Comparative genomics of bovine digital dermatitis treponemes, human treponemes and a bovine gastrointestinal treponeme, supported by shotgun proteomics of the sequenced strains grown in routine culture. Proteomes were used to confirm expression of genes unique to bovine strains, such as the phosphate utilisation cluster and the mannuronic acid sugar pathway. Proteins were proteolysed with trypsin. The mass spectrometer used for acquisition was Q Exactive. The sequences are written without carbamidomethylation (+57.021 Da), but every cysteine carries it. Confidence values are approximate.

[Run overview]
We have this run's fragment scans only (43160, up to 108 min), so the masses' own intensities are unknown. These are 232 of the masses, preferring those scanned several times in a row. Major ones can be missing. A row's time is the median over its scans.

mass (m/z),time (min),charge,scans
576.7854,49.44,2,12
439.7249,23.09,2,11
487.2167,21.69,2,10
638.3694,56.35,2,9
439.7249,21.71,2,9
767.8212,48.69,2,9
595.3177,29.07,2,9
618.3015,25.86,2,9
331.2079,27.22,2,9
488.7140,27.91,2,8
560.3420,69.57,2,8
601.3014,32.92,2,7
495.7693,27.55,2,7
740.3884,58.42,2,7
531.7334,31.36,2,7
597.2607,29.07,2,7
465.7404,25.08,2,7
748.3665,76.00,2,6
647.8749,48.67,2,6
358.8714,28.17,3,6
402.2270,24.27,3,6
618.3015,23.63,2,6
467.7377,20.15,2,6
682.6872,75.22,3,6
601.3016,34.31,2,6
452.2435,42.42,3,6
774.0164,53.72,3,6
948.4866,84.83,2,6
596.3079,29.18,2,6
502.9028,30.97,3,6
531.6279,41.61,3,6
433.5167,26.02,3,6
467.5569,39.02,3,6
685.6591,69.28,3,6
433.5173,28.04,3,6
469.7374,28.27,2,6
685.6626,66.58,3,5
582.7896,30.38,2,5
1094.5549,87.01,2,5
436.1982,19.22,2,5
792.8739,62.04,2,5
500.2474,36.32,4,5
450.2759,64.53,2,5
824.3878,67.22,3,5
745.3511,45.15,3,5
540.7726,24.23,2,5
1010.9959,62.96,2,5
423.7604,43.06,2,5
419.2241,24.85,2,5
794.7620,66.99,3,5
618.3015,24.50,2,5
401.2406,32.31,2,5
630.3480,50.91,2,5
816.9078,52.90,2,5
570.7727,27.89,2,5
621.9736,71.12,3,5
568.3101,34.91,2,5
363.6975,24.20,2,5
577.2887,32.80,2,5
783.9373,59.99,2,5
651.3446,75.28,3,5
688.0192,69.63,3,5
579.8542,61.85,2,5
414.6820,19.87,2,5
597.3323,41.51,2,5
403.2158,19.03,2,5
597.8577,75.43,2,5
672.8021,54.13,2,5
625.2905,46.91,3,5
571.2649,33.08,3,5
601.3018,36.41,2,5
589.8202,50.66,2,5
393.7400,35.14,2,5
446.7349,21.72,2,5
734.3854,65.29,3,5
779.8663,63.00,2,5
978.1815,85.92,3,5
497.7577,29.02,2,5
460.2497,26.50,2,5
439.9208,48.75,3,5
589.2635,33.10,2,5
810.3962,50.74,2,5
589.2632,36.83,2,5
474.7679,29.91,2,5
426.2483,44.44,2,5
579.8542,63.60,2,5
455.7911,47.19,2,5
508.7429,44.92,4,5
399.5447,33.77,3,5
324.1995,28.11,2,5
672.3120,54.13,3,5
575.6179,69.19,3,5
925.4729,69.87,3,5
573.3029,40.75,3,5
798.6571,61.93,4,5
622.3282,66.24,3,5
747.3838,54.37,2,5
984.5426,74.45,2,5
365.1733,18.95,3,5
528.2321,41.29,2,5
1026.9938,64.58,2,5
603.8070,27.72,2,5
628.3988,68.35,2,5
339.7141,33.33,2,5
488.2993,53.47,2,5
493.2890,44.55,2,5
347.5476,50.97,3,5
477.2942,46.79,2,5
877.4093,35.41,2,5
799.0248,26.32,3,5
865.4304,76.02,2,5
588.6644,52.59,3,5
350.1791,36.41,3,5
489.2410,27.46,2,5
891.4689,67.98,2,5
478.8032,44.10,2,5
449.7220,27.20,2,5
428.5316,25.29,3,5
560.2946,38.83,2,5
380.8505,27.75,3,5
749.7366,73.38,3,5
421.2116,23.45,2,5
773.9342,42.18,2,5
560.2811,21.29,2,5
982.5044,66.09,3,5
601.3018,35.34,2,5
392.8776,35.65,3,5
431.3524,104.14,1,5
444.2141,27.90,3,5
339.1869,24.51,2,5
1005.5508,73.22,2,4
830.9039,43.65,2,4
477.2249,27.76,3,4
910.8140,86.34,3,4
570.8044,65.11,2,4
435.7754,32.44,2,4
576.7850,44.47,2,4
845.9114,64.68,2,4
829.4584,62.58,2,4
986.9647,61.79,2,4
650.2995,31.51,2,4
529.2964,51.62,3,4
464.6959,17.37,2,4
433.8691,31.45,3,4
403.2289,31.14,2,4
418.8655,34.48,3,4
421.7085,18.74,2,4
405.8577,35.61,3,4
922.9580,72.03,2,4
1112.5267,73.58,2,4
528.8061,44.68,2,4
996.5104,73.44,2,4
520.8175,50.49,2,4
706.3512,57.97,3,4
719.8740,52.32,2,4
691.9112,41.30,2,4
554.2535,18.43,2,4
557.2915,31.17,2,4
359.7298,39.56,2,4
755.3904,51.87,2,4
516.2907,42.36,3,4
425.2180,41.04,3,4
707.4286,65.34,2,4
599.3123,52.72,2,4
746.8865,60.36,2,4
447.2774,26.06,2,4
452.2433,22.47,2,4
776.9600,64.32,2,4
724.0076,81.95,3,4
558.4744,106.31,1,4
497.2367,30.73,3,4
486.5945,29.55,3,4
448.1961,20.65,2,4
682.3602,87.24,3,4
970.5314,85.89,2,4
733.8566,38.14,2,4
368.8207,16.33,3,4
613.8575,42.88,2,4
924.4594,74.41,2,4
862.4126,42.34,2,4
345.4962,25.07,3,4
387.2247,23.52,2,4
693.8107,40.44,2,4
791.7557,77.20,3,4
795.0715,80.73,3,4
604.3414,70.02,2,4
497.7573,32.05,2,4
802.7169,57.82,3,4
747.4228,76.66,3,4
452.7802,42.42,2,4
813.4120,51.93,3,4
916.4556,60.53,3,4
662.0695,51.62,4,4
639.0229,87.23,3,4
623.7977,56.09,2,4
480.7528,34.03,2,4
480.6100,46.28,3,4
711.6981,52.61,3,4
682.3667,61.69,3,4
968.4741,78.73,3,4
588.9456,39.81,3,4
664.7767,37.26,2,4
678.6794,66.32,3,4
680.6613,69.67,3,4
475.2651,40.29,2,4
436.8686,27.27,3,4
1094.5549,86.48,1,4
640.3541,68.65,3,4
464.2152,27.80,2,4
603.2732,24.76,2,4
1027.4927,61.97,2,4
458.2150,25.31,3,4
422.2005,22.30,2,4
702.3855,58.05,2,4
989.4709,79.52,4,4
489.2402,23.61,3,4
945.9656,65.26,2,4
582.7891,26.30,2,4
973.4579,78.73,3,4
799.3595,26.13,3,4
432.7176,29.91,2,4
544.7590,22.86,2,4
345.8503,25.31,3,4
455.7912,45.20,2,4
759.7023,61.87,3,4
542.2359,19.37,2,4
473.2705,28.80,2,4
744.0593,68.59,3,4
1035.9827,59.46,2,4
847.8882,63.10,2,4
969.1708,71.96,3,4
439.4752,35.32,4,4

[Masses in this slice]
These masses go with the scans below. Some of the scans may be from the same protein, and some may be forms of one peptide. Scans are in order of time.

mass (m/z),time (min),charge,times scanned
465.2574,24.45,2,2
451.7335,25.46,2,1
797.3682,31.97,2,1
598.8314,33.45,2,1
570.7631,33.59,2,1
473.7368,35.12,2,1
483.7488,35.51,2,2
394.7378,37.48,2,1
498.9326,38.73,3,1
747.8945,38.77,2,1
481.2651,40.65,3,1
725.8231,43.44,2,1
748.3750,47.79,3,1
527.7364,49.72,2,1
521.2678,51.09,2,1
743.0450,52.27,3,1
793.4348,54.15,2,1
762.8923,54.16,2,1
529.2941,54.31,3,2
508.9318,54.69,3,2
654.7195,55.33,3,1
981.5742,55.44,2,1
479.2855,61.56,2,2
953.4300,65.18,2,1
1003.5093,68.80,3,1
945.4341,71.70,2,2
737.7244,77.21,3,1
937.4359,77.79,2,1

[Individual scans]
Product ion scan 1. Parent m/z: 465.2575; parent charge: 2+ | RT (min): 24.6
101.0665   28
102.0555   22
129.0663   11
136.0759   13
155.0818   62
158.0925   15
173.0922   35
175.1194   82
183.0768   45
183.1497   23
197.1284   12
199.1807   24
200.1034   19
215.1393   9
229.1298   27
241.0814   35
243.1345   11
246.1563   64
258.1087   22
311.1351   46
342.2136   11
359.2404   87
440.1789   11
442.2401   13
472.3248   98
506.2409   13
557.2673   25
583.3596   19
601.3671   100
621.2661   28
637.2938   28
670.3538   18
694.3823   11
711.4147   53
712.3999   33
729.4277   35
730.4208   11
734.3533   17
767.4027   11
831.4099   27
Best candidate: EAQEIIAR (prob. 99%)
Source protein: ABC transporter periplasmic substrate-binding protein (TPE_0248, S6A7V5, Treponema pedis)
Assigned peaks: 102.06: a1, 158.09: y1-NH3, 173.09: a2, 175.12: y1, 183.08: b2-H2O, 200.10: int AQ, 215.14: int EI-CO, 229.13: y2-NH3, 243.13: int EI, 246.16: y2, 258.11: int QE, 311.14: b3-H2O, 342.21: y3-NH3, 359.24: y3, 440.18: b4-H2O, 472.32: y4, 583.36: y5-H2O, 601.37: y5, 711.41: y6-H2O, 712.40: y6-NH3, 729.43: y6

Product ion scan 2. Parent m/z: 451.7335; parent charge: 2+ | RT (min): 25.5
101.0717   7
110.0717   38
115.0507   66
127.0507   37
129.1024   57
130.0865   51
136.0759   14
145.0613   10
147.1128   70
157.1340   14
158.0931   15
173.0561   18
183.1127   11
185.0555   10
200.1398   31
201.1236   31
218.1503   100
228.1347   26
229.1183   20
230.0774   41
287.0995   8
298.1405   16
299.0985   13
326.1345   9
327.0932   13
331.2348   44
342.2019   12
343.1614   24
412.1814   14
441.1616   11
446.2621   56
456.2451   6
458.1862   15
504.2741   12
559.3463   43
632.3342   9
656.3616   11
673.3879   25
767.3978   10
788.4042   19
Best candidate: GGDNLDIAK (prob. 99%)
Source protein: ABC transporter periplasmic substrate-binding protein (TPE_0248, S6A7V5, Treponema pedis)
Assigned peaks: 115.05: b2, 129.10: y1-H2O, 130.09: y1-NH3, 145.06: int GD-CO, 147.11: y1, 173.06: int GD, 200.14: y2-H2O, 201.12: y2-NH3, 218.15: y2, 228.13: int NL, 229.12: int LD, 230.08: b3, 287.10: int GDN, 327.09: b4-NH3, 331.23: y3, 342.20: int LDI, 343.16: int DNL, 446.26: y4, 456.25: int NLDI, 458.19: int DNLD, 559.35: y5, 656.36: y6-NH3, 673.39: y6

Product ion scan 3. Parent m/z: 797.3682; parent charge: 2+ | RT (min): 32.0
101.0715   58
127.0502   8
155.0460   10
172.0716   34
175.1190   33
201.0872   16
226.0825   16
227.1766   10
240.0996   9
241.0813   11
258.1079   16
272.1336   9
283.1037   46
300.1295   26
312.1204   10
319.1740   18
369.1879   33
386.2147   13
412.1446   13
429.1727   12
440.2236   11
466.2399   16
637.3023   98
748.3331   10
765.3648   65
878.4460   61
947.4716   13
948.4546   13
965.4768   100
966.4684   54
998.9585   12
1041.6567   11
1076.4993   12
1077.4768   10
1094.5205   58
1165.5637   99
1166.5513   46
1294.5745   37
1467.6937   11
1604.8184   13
Best candidate: GNQEAESLQGNFSGR (prob. 99%)
Source protein: ABC transporter periplasmic substrate-binding protein (TPE_0248, S6A7V5, Treponema pedis)
Assigned peaks: 101.07: imm. Q, 155.05: b2-NH3, 172.07: b2, 175.12: y1, 201.09: int EA, 240.10: int QE-H2O, 258.11: int QE, 272.13: a3, 283.10: b3-NH3, 300.13: b3, 319.17: y3, 412.14: b4-NH3, 429.17: b4, 466.24: y4, 637.30: y6, 748.33: y7-NH3, 765.36: y7, 878.45: y8, 947.47: y9-H2O, 948.45: y9-NH3, 965.48: y9, 1094.52: y10, 1165.56: y11

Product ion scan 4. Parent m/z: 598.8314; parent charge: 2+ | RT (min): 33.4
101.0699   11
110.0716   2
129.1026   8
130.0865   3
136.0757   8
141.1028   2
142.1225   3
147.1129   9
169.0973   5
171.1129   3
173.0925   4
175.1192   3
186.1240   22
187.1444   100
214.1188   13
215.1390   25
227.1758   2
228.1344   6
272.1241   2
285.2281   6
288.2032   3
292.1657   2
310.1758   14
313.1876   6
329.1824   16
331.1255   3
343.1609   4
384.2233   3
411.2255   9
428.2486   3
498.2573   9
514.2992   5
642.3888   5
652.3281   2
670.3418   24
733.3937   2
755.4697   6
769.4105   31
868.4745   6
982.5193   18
Best candidate: TLNVVATSTYK (prob. 99%)
Source protein: ABC transporter periplasmic substrate-binding protein (TPE_0248, S6A7V5, Treponema pedis)
Assigned peaks: 129.10: y1-H2O, 130.09: y1-NH3, 136.08: imm. Y, 147.11: y1, 171.11: int VA, 173.09: int AT, 186.12: int NV-CO, 187.14: a2, 214.12: int NV, 215.14: b2, 228.13: int LN, 292.17: y2-H2O, 310.18: y2, 313.19: int NVV, 329.18: b3, 384.22: int NVVA, 411.23: y3, 428.25: b4, 498.26: y4, 652.33: y6-H2O, 670.34: y6, 769.41: y7, 868.47: y8, 982.52: y9

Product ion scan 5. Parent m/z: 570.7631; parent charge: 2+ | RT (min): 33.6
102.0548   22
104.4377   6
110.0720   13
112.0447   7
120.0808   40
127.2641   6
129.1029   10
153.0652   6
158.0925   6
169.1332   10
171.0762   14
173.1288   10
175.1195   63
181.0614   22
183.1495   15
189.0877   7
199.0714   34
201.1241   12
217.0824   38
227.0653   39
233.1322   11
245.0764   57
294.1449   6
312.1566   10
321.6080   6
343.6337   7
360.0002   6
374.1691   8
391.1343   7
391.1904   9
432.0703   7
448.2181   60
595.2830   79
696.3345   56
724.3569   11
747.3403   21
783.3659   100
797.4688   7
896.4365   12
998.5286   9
Best candidate: EDLSTFGSER (prob. 99%)
Source protein: ABC transporter periplasmic substrate-binding protein (TPE_0248, S6A7V5, Treponema pedis)
Assigned peaks: 102.05: a1, 120.08: imm. F, 158.09: y1-NH3, 171.08: int ST-H2O, 173.13: int LS-CO, 175.12: y1, 189.09: int ST, 201.12: int LS, 217.08: a2, 227.07: b2-H2O, 245.08: b2, 374.17: y3-NH3, 391.19: y3, 448.22: y4, 595.28: y5, 696.33: y6, 783.37: y7, 896.44: y8

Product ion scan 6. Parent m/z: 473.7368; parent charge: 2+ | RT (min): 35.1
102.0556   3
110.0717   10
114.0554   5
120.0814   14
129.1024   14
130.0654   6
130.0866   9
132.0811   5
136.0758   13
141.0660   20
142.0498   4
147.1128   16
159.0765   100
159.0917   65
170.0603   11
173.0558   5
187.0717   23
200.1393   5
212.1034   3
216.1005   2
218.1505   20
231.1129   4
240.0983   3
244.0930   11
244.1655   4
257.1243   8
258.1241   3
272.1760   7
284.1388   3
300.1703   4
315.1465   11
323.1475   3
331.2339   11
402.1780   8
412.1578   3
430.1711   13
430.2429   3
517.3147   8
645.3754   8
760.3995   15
Best candidate: DADGAWIAK (prob. 99%)
Source protein: ABC transporter periplasmic substrate-binding protein (TPE_0248, S6A7V5, Treponema pedis)
Assigned peaks: 129.10: y1-H2O, 130.09: y1-NH3, 147.11: y1, 159.08: a2, 159.09: imm. W, 173.06: int DG, 187.07: b2, 200.14: y2-H2O, 218.15: y2, 244.09: int ADG, 258.12: int AW, 272.18: int WI-CO, 300.17: int WI, 315.15: int GAW, 331.23: y3, 430.17: int DGAW, 517.31: y4, 645.38: y6, 760.40: y7

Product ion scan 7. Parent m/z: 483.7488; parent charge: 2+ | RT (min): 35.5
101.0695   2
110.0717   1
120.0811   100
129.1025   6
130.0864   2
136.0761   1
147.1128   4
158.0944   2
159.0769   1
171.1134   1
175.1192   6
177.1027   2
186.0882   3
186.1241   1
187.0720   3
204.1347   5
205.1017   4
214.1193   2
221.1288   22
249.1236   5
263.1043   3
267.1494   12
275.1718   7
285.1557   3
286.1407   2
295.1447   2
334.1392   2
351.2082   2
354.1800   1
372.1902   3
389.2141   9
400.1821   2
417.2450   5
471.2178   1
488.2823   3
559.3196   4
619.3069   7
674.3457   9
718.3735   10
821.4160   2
Best candidate: TFVSDIER (prob. 98%)
Source protein: FeS assembly protein SufB (HMPREF9195_01180, A0AA87TEZ7, Treponema medium)
Assigned peaks: 120.08: imm. F, 158.09: y1-NH3, 175.12: y1, 221.13: a2, 249.12: b2, 417.25: y3, 619.31: y5, 718.37: y6
Likely co-fragmented peptide: FFDAVNAGK, 2+, precursor 484.75. Ions: 147.11: y1, 204.13: y2, 275.17: y3, 295.14: b2, 389.21: y4, 488.28: y5, 559.32: y6, 674.35: y7, 821.42: y8

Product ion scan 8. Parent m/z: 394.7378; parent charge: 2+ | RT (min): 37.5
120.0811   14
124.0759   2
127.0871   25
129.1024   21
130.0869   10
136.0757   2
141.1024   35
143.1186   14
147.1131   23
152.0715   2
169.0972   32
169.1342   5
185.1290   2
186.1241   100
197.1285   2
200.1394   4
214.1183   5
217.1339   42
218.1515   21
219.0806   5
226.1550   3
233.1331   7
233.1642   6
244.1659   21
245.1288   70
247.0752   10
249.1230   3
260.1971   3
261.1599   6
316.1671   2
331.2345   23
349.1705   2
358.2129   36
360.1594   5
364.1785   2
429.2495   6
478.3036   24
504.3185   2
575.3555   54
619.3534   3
Best candidate: NVPFLAK (prob. 99%)
Source protein: ABC transporter periplasmic substrate-binding protein (TPE_0248, S6A7V5, Treponema pedis)
Assigned peaks: 120.08: imm. F, 129.10: y1-H2O, 130.09: y1-NH3, 147.11: y1, 169.13: int VP-CO, 185.13: int LA, 186.12: a2, 197.13: int VP, 200.14: y2-H2O, 214.12: b2, 217.13: int PF-CO, 218.15: y2, 233.16: int FL-CO, 245.13: int PF, 261.16: int FL, 331.23: y3, 358.21: int PFL, 429.25: int PFLA, 478.30: y4, 575.36: y5

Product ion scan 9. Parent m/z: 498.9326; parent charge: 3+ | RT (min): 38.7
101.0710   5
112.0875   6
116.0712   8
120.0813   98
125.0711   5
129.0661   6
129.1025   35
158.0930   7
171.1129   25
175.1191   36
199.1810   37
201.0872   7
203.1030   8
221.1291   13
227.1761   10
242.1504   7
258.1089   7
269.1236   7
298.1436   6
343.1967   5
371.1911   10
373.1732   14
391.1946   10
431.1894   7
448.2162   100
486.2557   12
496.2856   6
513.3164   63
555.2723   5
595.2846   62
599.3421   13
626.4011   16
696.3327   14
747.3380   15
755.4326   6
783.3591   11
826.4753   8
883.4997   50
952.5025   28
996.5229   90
Compared with scan 5, the neutral mass is about 354.26 Da heavier. Recurring here: scan 5's y1, y3, y4, y5, y6 and y7. Shifted by that mass: that scan's b2 to 599.34 (b5 here).
Best candidate: LIKEDLSTFGSER (prob. 99%)
Source protein: ABC transporter periplasmic substrate-binding protein (TPE_0248, S6A7V5, Treponema pedis)
Assigned peaks: 112.09: imm. R-NH3, 120.08: imm. F, 158.09: y1-NH3, 175.12: y1, 199.18: a2, 227.18: b2, 298.14: y5^2, 373.17: int KED, 391.19: y3, 431.19: y4-NH3, 448.22: y4, 486.26: int IKED, 595.28: y5, 599.34: b5, 696.33: y6, 783.36: y7

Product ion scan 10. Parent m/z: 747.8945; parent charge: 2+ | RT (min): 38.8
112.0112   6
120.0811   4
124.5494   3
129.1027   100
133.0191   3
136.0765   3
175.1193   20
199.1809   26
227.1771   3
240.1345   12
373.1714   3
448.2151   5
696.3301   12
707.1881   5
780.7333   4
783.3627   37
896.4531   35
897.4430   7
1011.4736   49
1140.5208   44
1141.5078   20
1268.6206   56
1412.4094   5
Same neutral mass as scan 9, in a different charge state and at about the same time. Shared peaks include that scan's b2, y1, y4, y6 and y7.
Best candidate: LIKEDLSTFGSER (prob. 99%)
Source protein: ABC transporter periplasmic substrate-binding protein (TPE_0248, S6A7V5, Treponema pedis)
Assigned peaks: 120.08: imm. F, 175.12: y1, 199.18: a2, 227.18: b2, 373.17: int KED, 448.22: y4, 696.33: y6, 783.36: y7, 896.45: y8, 1011.47: y9, 1140.52: y10, 1268.62: y11

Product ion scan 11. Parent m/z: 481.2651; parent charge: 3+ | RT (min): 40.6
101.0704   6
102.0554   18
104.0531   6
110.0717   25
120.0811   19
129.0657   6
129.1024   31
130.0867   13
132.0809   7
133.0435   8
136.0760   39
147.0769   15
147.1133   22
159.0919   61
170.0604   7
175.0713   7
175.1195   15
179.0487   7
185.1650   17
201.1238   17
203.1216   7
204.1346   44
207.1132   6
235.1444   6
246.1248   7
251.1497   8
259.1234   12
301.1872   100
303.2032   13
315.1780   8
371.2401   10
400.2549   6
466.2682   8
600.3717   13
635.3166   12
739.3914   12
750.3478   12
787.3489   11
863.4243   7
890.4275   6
Best candidate: NALHAGAVELYVGK (prob. 90%)
Source protein: FeS assembly protein SufB (HMPREF9195_01180, A0AA87TEZ7, Treponema medium)
Assigned peaks: 102.06: imm. E, 110.07: imm. H, 129.10: y1-H2O, 130.09: y1-NH3, 136.08: imm. Y, 147.11: y1, 204.13: y2, 303.20: y3, 466.27: y4, 635.32: b7, 863.42: b9

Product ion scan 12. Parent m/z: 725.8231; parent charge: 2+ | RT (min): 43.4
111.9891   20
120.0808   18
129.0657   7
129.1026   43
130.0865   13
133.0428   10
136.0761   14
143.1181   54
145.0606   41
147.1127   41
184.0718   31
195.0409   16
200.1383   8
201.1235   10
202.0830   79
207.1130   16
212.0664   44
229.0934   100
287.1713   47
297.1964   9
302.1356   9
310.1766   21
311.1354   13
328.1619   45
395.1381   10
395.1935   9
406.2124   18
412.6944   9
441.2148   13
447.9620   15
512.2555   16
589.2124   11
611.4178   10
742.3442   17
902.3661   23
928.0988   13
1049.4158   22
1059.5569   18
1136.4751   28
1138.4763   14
Best candidate: unidentified

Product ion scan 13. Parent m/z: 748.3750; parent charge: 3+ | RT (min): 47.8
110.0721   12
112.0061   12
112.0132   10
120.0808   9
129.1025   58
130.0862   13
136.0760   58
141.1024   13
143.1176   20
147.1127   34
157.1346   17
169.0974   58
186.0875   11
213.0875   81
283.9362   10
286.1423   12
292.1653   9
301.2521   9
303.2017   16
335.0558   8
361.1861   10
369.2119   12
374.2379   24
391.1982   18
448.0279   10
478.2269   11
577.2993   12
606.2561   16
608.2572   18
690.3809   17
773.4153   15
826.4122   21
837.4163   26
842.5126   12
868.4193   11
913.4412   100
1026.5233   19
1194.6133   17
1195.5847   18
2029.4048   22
Best candidate: YKGEVLM(ox)PDPAISGTMYAGVK (prob. 99%)
Source protein: ABC transporter periplasmic substrate-binding protein (TPE_0248, S6A7V5, Treponema pedis)
Assigned peaks: 129.10: y1-H2O, 130.09: y1-NH3, 136.08: imm. Y, 141.10: int PA-CO, 147.11: y1, 169.10: int PA, 213.09: int PD, 292.17: b2, 303.20: y3, 369.21: int PAIS, 374.24: y4, 391.20: int YAGV, 478.23: b4, 577.30: b5, 690.38: b6, 773.42: b7-CH4SO, 826.41: y8, 837.42: b7, 913.44: y9, 1026.52: y10, 1194.61: y12

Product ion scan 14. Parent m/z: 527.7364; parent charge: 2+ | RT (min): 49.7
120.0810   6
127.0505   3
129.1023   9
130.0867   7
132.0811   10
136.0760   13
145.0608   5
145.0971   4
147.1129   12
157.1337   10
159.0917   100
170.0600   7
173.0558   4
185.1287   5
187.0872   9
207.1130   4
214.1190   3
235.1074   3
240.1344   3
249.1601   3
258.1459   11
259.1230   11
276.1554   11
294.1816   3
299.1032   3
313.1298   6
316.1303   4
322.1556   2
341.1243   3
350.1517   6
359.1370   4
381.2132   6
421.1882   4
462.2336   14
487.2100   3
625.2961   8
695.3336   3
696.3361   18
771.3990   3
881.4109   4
Best candidate: DGWAYWEK (prob. 99%)
Source protein: ABC transporter periplasmic substrate-binding protein (TPE_0248, S6A7V5, Treponema pedis)
Assigned peaks: 129.10: y1-H2O, 130.09: y1-NH3, 136.08: imm. Y, 145.06: a2, 147.11: y1, 159.09: imm. W, 173.06: b2, 207.11: int AY-CO, 235.11: int AY, 258.15: y2-H2O, 276.16: y2, 316.13: int WE, 322.16: int YW-CO, 341.12: b3-H2O, 350.15: int YW, 359.14: b3, 421.19: int WAY, 462.23: y3, 625.30: y4, 696.34: y5

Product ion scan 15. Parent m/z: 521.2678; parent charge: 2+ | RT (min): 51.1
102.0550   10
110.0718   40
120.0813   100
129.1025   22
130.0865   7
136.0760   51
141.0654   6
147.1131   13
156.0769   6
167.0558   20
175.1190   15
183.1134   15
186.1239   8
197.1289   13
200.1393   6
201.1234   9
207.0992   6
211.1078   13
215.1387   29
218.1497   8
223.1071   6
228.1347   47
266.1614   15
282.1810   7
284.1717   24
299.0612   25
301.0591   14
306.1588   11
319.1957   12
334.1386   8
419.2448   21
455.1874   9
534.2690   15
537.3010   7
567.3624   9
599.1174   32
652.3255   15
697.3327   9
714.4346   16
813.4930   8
Best candidate: ELFDAFTAK (prob. 99%)
Source protein: ABC transporter periplasmic substrate-binding protein (TPE_0248, S6A7V5, Treponema pedis)
Assigned peaks: 102.06: a1, 120.08: imm. F, 129.10: y1-H2O, 130.09: y1-NH3, 147.11: y1, 200.14: y2-H2O, 201.12: y2-NH3, 215.14: a2, 218.15: y2, 319.20: y3, 334.14: int FDA, 537.30: y5, 652.33: y6
Likely co-fragmented peptide: TSHEIQKIEEVSYDIMR, 4+, precursor 520.26. Ions: 175.12: y1, 306.16: y2, 419.24: y3, 455.19: b4, 534.27: y4, 697.33: y5

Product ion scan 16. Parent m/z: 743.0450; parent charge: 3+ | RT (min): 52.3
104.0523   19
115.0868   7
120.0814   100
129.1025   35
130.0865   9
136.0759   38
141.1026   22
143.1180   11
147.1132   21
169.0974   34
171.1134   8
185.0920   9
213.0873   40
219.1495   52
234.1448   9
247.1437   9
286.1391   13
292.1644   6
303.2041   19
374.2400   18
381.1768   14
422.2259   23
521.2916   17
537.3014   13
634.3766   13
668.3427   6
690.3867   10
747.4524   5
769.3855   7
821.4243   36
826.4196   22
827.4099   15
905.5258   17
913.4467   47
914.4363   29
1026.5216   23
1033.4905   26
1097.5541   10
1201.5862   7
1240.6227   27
Relative to scan 13, the neutral mass is about 15.99 Da lighter. The peaks in common include scan 13's b2, b6, y1, y3, y4, y8, y9 and y10. Moved by the same mass: scan 13's b7 to 821.42.
Best candidate: YKGEVLMPDPAISGTMYAGVK (prob. 99%)
Source protein: ABC transporter periplasmic substrate-binding protein (TPE_0248, S6A7V5, Treponema pedis)
Assigned peaks: 104.05: imm. M, 129.10: y1-H2O, 130.09: y1-NH3, 136.08: imm. Y, 147.11: y1, 286.14: int GEV, 292.16: b2, 303.20: y3, 374.24: y4, 381.18: int PDPA, 537.30: y5, 668.34: y6, 690.39: b6, 769.39: y7, 821.42: b7, 826.42: y8, 913.45: y9, 1026.52: y10, 1033.49: b9, 1097.55: y11, 1201.59: b11

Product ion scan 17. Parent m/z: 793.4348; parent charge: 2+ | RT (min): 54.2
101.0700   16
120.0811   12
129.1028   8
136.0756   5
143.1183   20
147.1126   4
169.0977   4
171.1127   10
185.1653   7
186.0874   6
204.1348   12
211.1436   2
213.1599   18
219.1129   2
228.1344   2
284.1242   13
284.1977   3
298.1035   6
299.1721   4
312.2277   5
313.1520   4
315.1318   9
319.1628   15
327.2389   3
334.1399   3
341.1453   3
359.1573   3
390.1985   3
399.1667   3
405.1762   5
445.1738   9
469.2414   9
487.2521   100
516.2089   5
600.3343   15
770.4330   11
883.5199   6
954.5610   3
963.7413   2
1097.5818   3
Best candidate: AVQGEFAIGIIPADGK (prob. 99%)
Source protein: ABC transporter periplasmic substrate-binding protein (TPE_0248, S6A7V5, Treponema pedis)
Assigned peaks: 101.07: imm. Q, 120.08: imm. F, 129.10: y1-H2O, 143.12: a2, 147.11: y1, 169.10: int PA, 171.11: b2, 186.09: int QG, 204.13: y2, 211.14: int IP, 219.11: int FA, 228.13: int VQ, 284.12: int PAD, 284.20: int IGI, 299.17: b3, 315.13: int QGE, 319.16: y3, 334.14: int GEF, 341.15: int PADG, 390.20: y4, 405.18: int GEFA, 469.24: y5-H2O, 487.25: y5, 600.33: y6, 770.43: y8, 883.52: y9, 954.56: y10

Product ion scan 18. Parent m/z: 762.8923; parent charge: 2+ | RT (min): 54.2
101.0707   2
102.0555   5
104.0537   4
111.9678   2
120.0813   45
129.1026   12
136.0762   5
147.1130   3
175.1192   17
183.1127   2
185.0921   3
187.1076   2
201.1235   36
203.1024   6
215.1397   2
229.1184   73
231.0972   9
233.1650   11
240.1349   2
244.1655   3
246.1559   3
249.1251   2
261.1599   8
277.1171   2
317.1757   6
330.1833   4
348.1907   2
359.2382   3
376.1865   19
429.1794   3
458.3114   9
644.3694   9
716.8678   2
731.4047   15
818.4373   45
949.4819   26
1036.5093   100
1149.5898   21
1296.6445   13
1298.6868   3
Best candidate: VEFLSMSSGEVLAR (prob. 99%)
Source protein: ABC transporter periplasmic substrate-binding protein (TPE_0248, S6A7V5, Treponema pedis)
Assigned peaks: 102.06: imm. E, 104.05: imm. M, 120.08: imm. F, 175.12: y1, 201.12: a2, 229.12: b2, 233.17: int FL-CO, 246.16: y2, 249.13: int EF-CO, 261.16: int FL, 277.12: int EF, 348.19: a3, 359.24: y3, 376.19: b3, 458.31: y4, 644.37: y6, 731.40: y7, 818.44: y8, 949.48: y9, 1036.51: y10, 1149.59: y11

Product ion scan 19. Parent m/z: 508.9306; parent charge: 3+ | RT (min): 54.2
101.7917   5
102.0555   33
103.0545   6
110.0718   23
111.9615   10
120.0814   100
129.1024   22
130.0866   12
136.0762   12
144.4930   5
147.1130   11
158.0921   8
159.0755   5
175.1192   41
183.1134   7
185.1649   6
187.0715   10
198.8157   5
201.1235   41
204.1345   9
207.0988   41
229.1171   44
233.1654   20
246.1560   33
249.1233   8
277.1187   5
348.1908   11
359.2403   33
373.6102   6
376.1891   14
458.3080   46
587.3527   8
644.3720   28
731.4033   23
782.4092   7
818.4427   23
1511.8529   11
The same neutral mass as scan 18, in a different charge state and at about the same time. Recurring here: scan 18's b3, y1, y2, y3, y4, y6, y7 and y8.
Best candidate: VEFLSMSSGEVLAR (prob. 99%)
Source protein: ABC transporter periplasmic substrate-binding protein (TPE_0248, S6A7V5, Treponema pedis)
Assigned peaks: 102.06: imm. E, 120.08: imm. F, 158.09: y1-NH3, 159.08: int GE-CO, 175.12: y1, 187.07: int GE, 201.12: a2, 229.12: b2, 246.16: y2, 249.12: int EF-CO, 277.12: int EF, 348.19: a3, 359.24: y3, 376.19: b3, 458.31: y4, 587.35: y5, 644.37: y6, 731.40: y7, 818.44: y8

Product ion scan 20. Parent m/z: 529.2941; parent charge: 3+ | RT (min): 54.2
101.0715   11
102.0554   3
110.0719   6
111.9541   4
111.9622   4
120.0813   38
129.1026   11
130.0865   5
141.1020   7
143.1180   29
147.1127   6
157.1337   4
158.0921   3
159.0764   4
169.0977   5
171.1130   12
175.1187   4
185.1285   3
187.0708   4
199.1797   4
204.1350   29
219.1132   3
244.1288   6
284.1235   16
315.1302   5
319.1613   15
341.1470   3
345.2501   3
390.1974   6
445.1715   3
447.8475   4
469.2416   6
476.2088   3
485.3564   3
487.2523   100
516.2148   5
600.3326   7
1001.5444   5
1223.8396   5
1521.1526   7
Same neutral mass as scan 17, in a different charge state and at about the same time. Shared peaks include that scan's b2, y1, y2, y3, y4, y5 and y6.
Best candidate: AVQGEFAIGIIPADGK (prob. 90%)
Source protein: ABC transporter periplasmic substrate-binding protein (TPE_0248, S6A7V5, Treponema pedis)
Assigned peaks: 101.07: imm. Q, 102.06: imm. E, 120.08: imm. F, 129.10: y1-H2O, 130.09: y1-NH3, 141.10: int PA-CO, 143.12: a2, 147.11: y1, 157.13: int AI-CO, 159.08: int GE-CO, 169.10: int PA, 171.11: b2, 185.13: int AI, 187.07: int GE, 204.14: y2, 219.11: int FA, 244.13: y5^2, 284.12: int PAD, 315.13: int QGE, 319.16: y3, 341.15: int PADG, 390.20: y4, 469.24: y5-H2O, 487.25: y5, 600.33: y6

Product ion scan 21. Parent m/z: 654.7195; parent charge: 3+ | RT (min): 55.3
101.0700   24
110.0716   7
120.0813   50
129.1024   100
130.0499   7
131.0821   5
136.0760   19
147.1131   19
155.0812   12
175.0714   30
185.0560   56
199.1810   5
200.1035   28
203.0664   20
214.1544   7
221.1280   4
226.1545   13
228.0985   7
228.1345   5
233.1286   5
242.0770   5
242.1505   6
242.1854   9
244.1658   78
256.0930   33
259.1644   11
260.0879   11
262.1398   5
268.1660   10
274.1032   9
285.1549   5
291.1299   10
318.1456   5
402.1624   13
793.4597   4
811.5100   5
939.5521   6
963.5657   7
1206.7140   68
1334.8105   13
Best candidate: DSAQIIKPGIQGLNLGLPK (prob. 99%)
Source protein: ABC transporter periplasmic substrate-binding protein (TPE_0248, S6A7V5, Treponema pedis)
Assigned peaks: 101.07: imm. Q, 129.10: y1-H2O, 147.11: y1, 155.08: int PG, 175.07: a2, 185.06: b2-H2O, 200.10: int AQ, 203.07: b2, 214.15: int QI-CO, 226.15: y2-H2O, 228.13: int LN, 242.15: int QI, 242.19: int IK, 244.17: y2, 256.09: b3-H2O, 268.17: int PGI, 274.10: b3, 285.15: int GLN, 402.16: b4, 811.51: y8, 1206.71: y12, 1334.81: y13

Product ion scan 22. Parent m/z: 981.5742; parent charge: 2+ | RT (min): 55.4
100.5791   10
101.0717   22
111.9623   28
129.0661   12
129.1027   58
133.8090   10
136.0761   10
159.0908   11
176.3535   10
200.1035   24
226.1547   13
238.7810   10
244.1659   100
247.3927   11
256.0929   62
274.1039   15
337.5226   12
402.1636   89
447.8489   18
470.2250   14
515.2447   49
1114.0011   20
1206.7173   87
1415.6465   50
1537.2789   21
The same neutral mass as scan 21, in a different charge state and at about the same time. Recurring here: that scan's b3, b4, y2 and y12.
Best candidate: DSAQIIKPGIQGLNLGLPK (prob. 90%)
Source protein: ABC transporter periplasmic substrate-binding protein (TPE_0248, S6A7V5, Treponema pedis)
Assigned peaks: 101.07: imm. Q, 129.10: y1-H2O, 200.10: int AQ, 226.15: y2-H2O, 244.17: y2, 256.09: b3-H2O, 274.10: b3, 402.16: b4, 515.24: b5, 1206.72: y12

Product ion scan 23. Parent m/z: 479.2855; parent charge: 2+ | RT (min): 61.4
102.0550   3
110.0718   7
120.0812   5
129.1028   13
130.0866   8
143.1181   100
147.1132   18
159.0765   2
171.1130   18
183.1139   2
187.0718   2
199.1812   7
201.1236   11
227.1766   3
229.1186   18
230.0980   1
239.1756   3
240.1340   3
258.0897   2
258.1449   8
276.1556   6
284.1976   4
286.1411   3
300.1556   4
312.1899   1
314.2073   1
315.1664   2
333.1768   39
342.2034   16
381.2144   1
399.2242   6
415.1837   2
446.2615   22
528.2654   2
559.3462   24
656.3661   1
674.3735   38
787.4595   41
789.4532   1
Best candidate: GLLDLLGEK (prob. 99%)
Source protein: ABC transporter periplasmic substrate-binding protein (TPE_0248, S6A7V5, Treponema pedis)
Assigned peaks: 102.06: imm. E, 129.10: y1-H2O, 130.09: y1-NH3, 143.12: a2, 147.11: y1, 159.08: int GE-CO, 171.11: b2, 187.07: int GE, 199.18: int LL-CO, 201.12: int LD-CO, 227.18: int LL, 229.12: int LD, 258.14: y2-H2O, 276.16: y2, 284.20: b3, 300.16: int LGE, 315.17: y3-H2O, 333.18: y3, 342.20: int LLD, 381.21: b4-H2O, 399.22: b4, 446.26: y4, 559.35: y5, 656.37: y6-H2O, 674.37: y6, 787.46: y7

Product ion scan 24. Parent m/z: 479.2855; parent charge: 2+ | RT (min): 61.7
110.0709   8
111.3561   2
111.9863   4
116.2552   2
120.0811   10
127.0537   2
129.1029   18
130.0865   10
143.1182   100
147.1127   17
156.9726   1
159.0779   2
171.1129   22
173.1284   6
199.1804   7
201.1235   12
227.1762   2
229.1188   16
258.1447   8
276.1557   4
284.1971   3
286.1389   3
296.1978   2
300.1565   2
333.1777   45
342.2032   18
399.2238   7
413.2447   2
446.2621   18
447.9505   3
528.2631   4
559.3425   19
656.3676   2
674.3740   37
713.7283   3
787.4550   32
Same precursor as scan 23 and at about the same time. Recurring here: that scan's b4, y1, y2, y3, y4, y5, y6 and y7.
Best candidate: GLLDLLGEK (prob. 99%)
Source protein: ABC transporter periplasmic substrate-binding protein (TPE_0248, S6A7V5, Treponema pedis)
Assigned peaks: 129.10: y1-H2O, 130.09: y1-NH3, 143.12: a2, 147.11: y1, 171.11: b2, 199.18: int LL-CO, 201.12: int LD-CO, 227.18: int LL, 229.12: int LD, 258.14: y2-H2O, 276.16: y2, 284.20: b3, 300.16: int LGE, 333.18: y3, 342.20: int LLD, 399.22: b4, 446.26: y4, 559.34: y5, 656.37: y6-H2O, 674.37: y6, 787.46: y7

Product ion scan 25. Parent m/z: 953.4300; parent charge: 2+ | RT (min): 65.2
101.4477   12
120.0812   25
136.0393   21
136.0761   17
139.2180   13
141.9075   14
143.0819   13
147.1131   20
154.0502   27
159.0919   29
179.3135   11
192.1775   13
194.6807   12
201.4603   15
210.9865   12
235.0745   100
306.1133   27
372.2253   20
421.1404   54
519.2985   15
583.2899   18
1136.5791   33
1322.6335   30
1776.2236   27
Best candidate: SM(ox)ADVWFGGGLDAFM(ox)AAK (prob. 90%)
Source protein: ABC transporter periplasmic substrate-binding protein (TPE_0248, S6A7V5, Treponema pedis)
Assigned peaks: 120.08: imm. F, 143.08: int AA, 147.11: y1, 159.09: imm. W, 235.07: b2, 306.11: b3, 372.23: y4-CH4SO, 421.14: b4, 583.29: y5, 1136.58: y12-CH4SO

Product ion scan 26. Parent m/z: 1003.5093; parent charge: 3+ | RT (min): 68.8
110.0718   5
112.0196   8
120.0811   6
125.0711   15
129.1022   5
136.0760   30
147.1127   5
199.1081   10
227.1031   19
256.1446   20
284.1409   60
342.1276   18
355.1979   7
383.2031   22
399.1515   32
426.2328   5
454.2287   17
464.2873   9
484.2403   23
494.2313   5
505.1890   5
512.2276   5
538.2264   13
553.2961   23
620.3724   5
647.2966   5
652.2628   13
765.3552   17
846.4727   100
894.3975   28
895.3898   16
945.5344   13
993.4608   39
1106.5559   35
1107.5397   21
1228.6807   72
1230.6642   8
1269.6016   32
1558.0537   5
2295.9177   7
Best candidate: AAEEHNLEVIYPEDGIPWVPEGVAVFK (prob. 99%)
Source protein: ABC transporter periplasmic substrate-binding protein (TPE_0248, S6A7V5, Treponema pedis)
Assigned peaks: 110.07: imm. H, 120.08: imm. F, 125.07: b2-H2O, 129.10: y1-H2O, 136.08: imm. Y, 147.11: y1, 199.11: int PE-CO, 227.10: int PE, 256.14: int PW-CO, 284.14: int PW, 342.13: int PED, 399.15: int PEDG, 454.23: int PEGVA, 464.29: y4, 538.23: b5, 553.30: int PEGVAV, 620.37: y6, 652.26: b6, 765.36: b7, 846.47: y8, 894.40: b8, 945.53: y9, 993.46: b9, 1106.56: b10, 1228.68: y11, 1269.60: b11

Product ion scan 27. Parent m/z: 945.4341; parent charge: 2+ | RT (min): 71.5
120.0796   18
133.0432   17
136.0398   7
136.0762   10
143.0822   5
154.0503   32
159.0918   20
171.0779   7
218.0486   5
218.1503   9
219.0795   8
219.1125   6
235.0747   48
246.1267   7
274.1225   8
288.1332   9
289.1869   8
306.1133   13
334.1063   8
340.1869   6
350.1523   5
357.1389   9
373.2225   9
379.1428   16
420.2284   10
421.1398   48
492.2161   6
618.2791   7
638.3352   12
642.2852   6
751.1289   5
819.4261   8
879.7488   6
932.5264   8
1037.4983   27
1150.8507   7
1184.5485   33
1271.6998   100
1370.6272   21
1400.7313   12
Relative to scan 25, the neutral mass is about 15.99 Da lighter. Recurring here: that scan's b2, b3 and b4.
Best candidate: SM(ox)ADVWFGGGLDAFMAAK (prob. 90%)
Source protein: ABC transporter periplasmic substrate-binding protein (TPE_0248, S6A7V5, Treponema pedis)
Assigned peaks: 120.08: imm. F, 159.09: imm. W, 171.08: b2-CH4SO, 218.15: y2, 235.07: b2, 274.12: int MAA, 289.19: y3, 306.11: b3, 334.11: int M(ox)AD, 350.15: int AFM, 357.14: b4-CH4SO, 420.23: y4, 421.14: b4, 638.34: y6, 642.29: b6-CH4SO

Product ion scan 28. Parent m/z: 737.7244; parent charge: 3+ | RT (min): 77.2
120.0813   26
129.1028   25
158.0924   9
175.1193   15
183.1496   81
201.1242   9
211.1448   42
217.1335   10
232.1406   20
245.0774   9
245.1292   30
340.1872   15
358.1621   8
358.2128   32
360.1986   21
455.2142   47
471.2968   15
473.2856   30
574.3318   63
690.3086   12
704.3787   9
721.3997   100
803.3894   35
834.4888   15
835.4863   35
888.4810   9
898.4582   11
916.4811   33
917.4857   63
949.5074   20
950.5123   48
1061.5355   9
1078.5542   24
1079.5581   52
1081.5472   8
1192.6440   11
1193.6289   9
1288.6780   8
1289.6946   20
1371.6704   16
Best candidate: unassigned

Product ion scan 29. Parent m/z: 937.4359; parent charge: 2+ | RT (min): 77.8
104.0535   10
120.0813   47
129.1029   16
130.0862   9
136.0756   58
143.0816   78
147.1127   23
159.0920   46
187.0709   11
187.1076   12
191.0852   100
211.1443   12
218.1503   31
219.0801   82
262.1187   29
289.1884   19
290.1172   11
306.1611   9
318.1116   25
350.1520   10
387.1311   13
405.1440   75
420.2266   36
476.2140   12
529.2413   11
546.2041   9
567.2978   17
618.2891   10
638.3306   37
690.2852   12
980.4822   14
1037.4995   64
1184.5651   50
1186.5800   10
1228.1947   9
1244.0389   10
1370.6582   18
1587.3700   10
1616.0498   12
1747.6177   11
Compared with scan 27, this peptide measures about 16.00 Da lighter. Recurring here: scan 27's y2, y3, y4 and y6. Moved by the same mass: that scan's b2 to 219.08, b3 to 290.12, b4 to 405.14.
Best candidate: SMADVWFGGGLDAFMAAK (prob. 99%)
Source protein: ABC transporter periplasmic substrate-binding protein (TPE_0248, S6A7V5, Treponema pedis)
Assigned peaks: 104.05: imm. M, 120.08: imm. F, 129.10: y1-H2O, 130.09: y1-NH3, 143.08: int AA, 147.11: y1, 159.09: imm. W, 187.07: int AD, 191.09: a2, 218.15: y2, 219.08: b2, 262.12: a3, 289.19: y3, 290.12: b3, 318.11: int MAD, 350.15: int AFM, 387.13: b4-H2O, 405.14: b4, 420.23: y4, 567.30: y5, 638.33: y6, 690.29: b6, 980.48: y10, 1037.50: y11, 1184.57: y12, 1370.66: y13

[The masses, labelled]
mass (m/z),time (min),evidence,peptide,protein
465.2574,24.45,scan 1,EAQEIIAR,ABC transporter periplasmic substrate-binding protein (S6A7V5)
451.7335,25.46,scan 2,GGDNLDIAK,ABC transporter periplasmic substrate-binding protein (S6A7V5)
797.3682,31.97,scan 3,GNQEAESLQGNFSGR,ABC transporter periplasmic substrate-binding protein (S6A7V5)
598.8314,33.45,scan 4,TLNVVATSTYK,ABC transporter periplasmic substrate-binding protein (S6A7V5)
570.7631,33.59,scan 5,EDLSTFGSER,ABC transporter periplasmic substrate-binding protein (S6A7V5)
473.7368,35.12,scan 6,DADGAWIAK,ABC transporter periplasmic substrate-binding protein (S6A7V5)
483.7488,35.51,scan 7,TFVSDIER,FeS assembly protein SufB (A0AA87TEZ7)
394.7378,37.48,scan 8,NVPFLAK,ABC transporter periplasmic substrate-binding protein (S6A7V5)
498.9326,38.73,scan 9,LIKEDLSTFGSER,ABC transporter periplasmic substrate-binding protein (S6A7V5)
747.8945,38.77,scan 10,LIKEDLSTFGSER,ABC transporter periplasmic substrate-binding protein (S6A7V5)
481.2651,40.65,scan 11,NALHAGAVELYVGK,FeS assembly protein SufB (A0AA87TEZ7)
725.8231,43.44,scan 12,unknown,-
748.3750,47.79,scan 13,YKGEVLM(ox)PDPAISGTMYAGVK,ABC transporter periplasmic substrate-binding protein (S6A7V5)
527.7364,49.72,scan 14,DGWAYWEK,ABC transporter periplasmic substrate-binding protein (S6A7V5)
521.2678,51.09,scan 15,ELFDAFTAK,ABC transporter periplasmic substrate-binding protein (S6A7V5)
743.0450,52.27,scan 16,YKGEVLMPDPAISGTMYAGVK,ABC transporter periplasmic substrate-binding protein (S6A7V5)
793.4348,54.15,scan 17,AVQGEFAIGIIPADGK,ABC transporter periplasmic substrate-binding protein (S6A7V5)
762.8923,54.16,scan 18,VEFLSMSSGEVLAR,ABC transporter periplasmic substrate-binding protein (S6A7V5)
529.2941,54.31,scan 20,AVQGEFAIGIIPADGK,ABC transporter periplasmic substrate-binding protein (S6A7V5)
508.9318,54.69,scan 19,VEFLSMSSGEVLAR,ABC transporter periplasmic substrate-binding protein (S6A7V5)
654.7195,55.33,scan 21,DSAQIIKPGIQGLNLGLPK,ABC transporter periplasmic substrate-binding protein (S6A7V5)
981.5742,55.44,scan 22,DSAQIIKPGIQGLNLGLPK,ABC transporter periplasmic substrate-binding protein (S6A7V5)
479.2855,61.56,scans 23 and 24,GLLDLLGEK,ABC transporter periplasmic substrate-binding protein (S6A7V5)
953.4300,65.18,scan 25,SM(ox)ADVWFGGGLDAFM(ox)AAK,ABC transporter periplasmic substrate-binding protein (S6A7V5)
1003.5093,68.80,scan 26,AAEEHNLEVIYPEDGIPWVPEGVAVFK,ABC transporter periplasmic substrate-binding protein (S6A7V5)
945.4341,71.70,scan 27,SM(ox)ADVWFGGGLDAFMAAK,ABC transporter periplasmic substrate-binding protein (S6A7V5)
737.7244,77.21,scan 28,unknown,-
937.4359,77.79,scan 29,SMADVWFGGGLDAFMAAK,ABC transporter periplasmic substrate-binding protein (S6A7V5)

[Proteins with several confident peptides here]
- Scans 1, 2, 3, 4, 5, 6, 8, 9, 10, 13, 14, 15, 16, 17, 18, 19, 20, 21, 22, 23, 24, 25, 26, 27 and 29: 17 peptides of ABC transporter periplasmic substrate-binding protein (TPE_0248, S6A7V5, Treponema pedis). These scans cover residues 55-89, 94-107, 114-131, 153-161, 194-231, 235-241, 250-265, 269-304, 314-321, 326-344 and 347-359 of its 372 residues.
- Scans 7 and 11: 2 peptides of FeS assembly protein SufB (HMPREF9195_01180, A0AA87TEZ7, Treponema medium). These scans cover residues 19-26 and 256-269 of its 482 residues.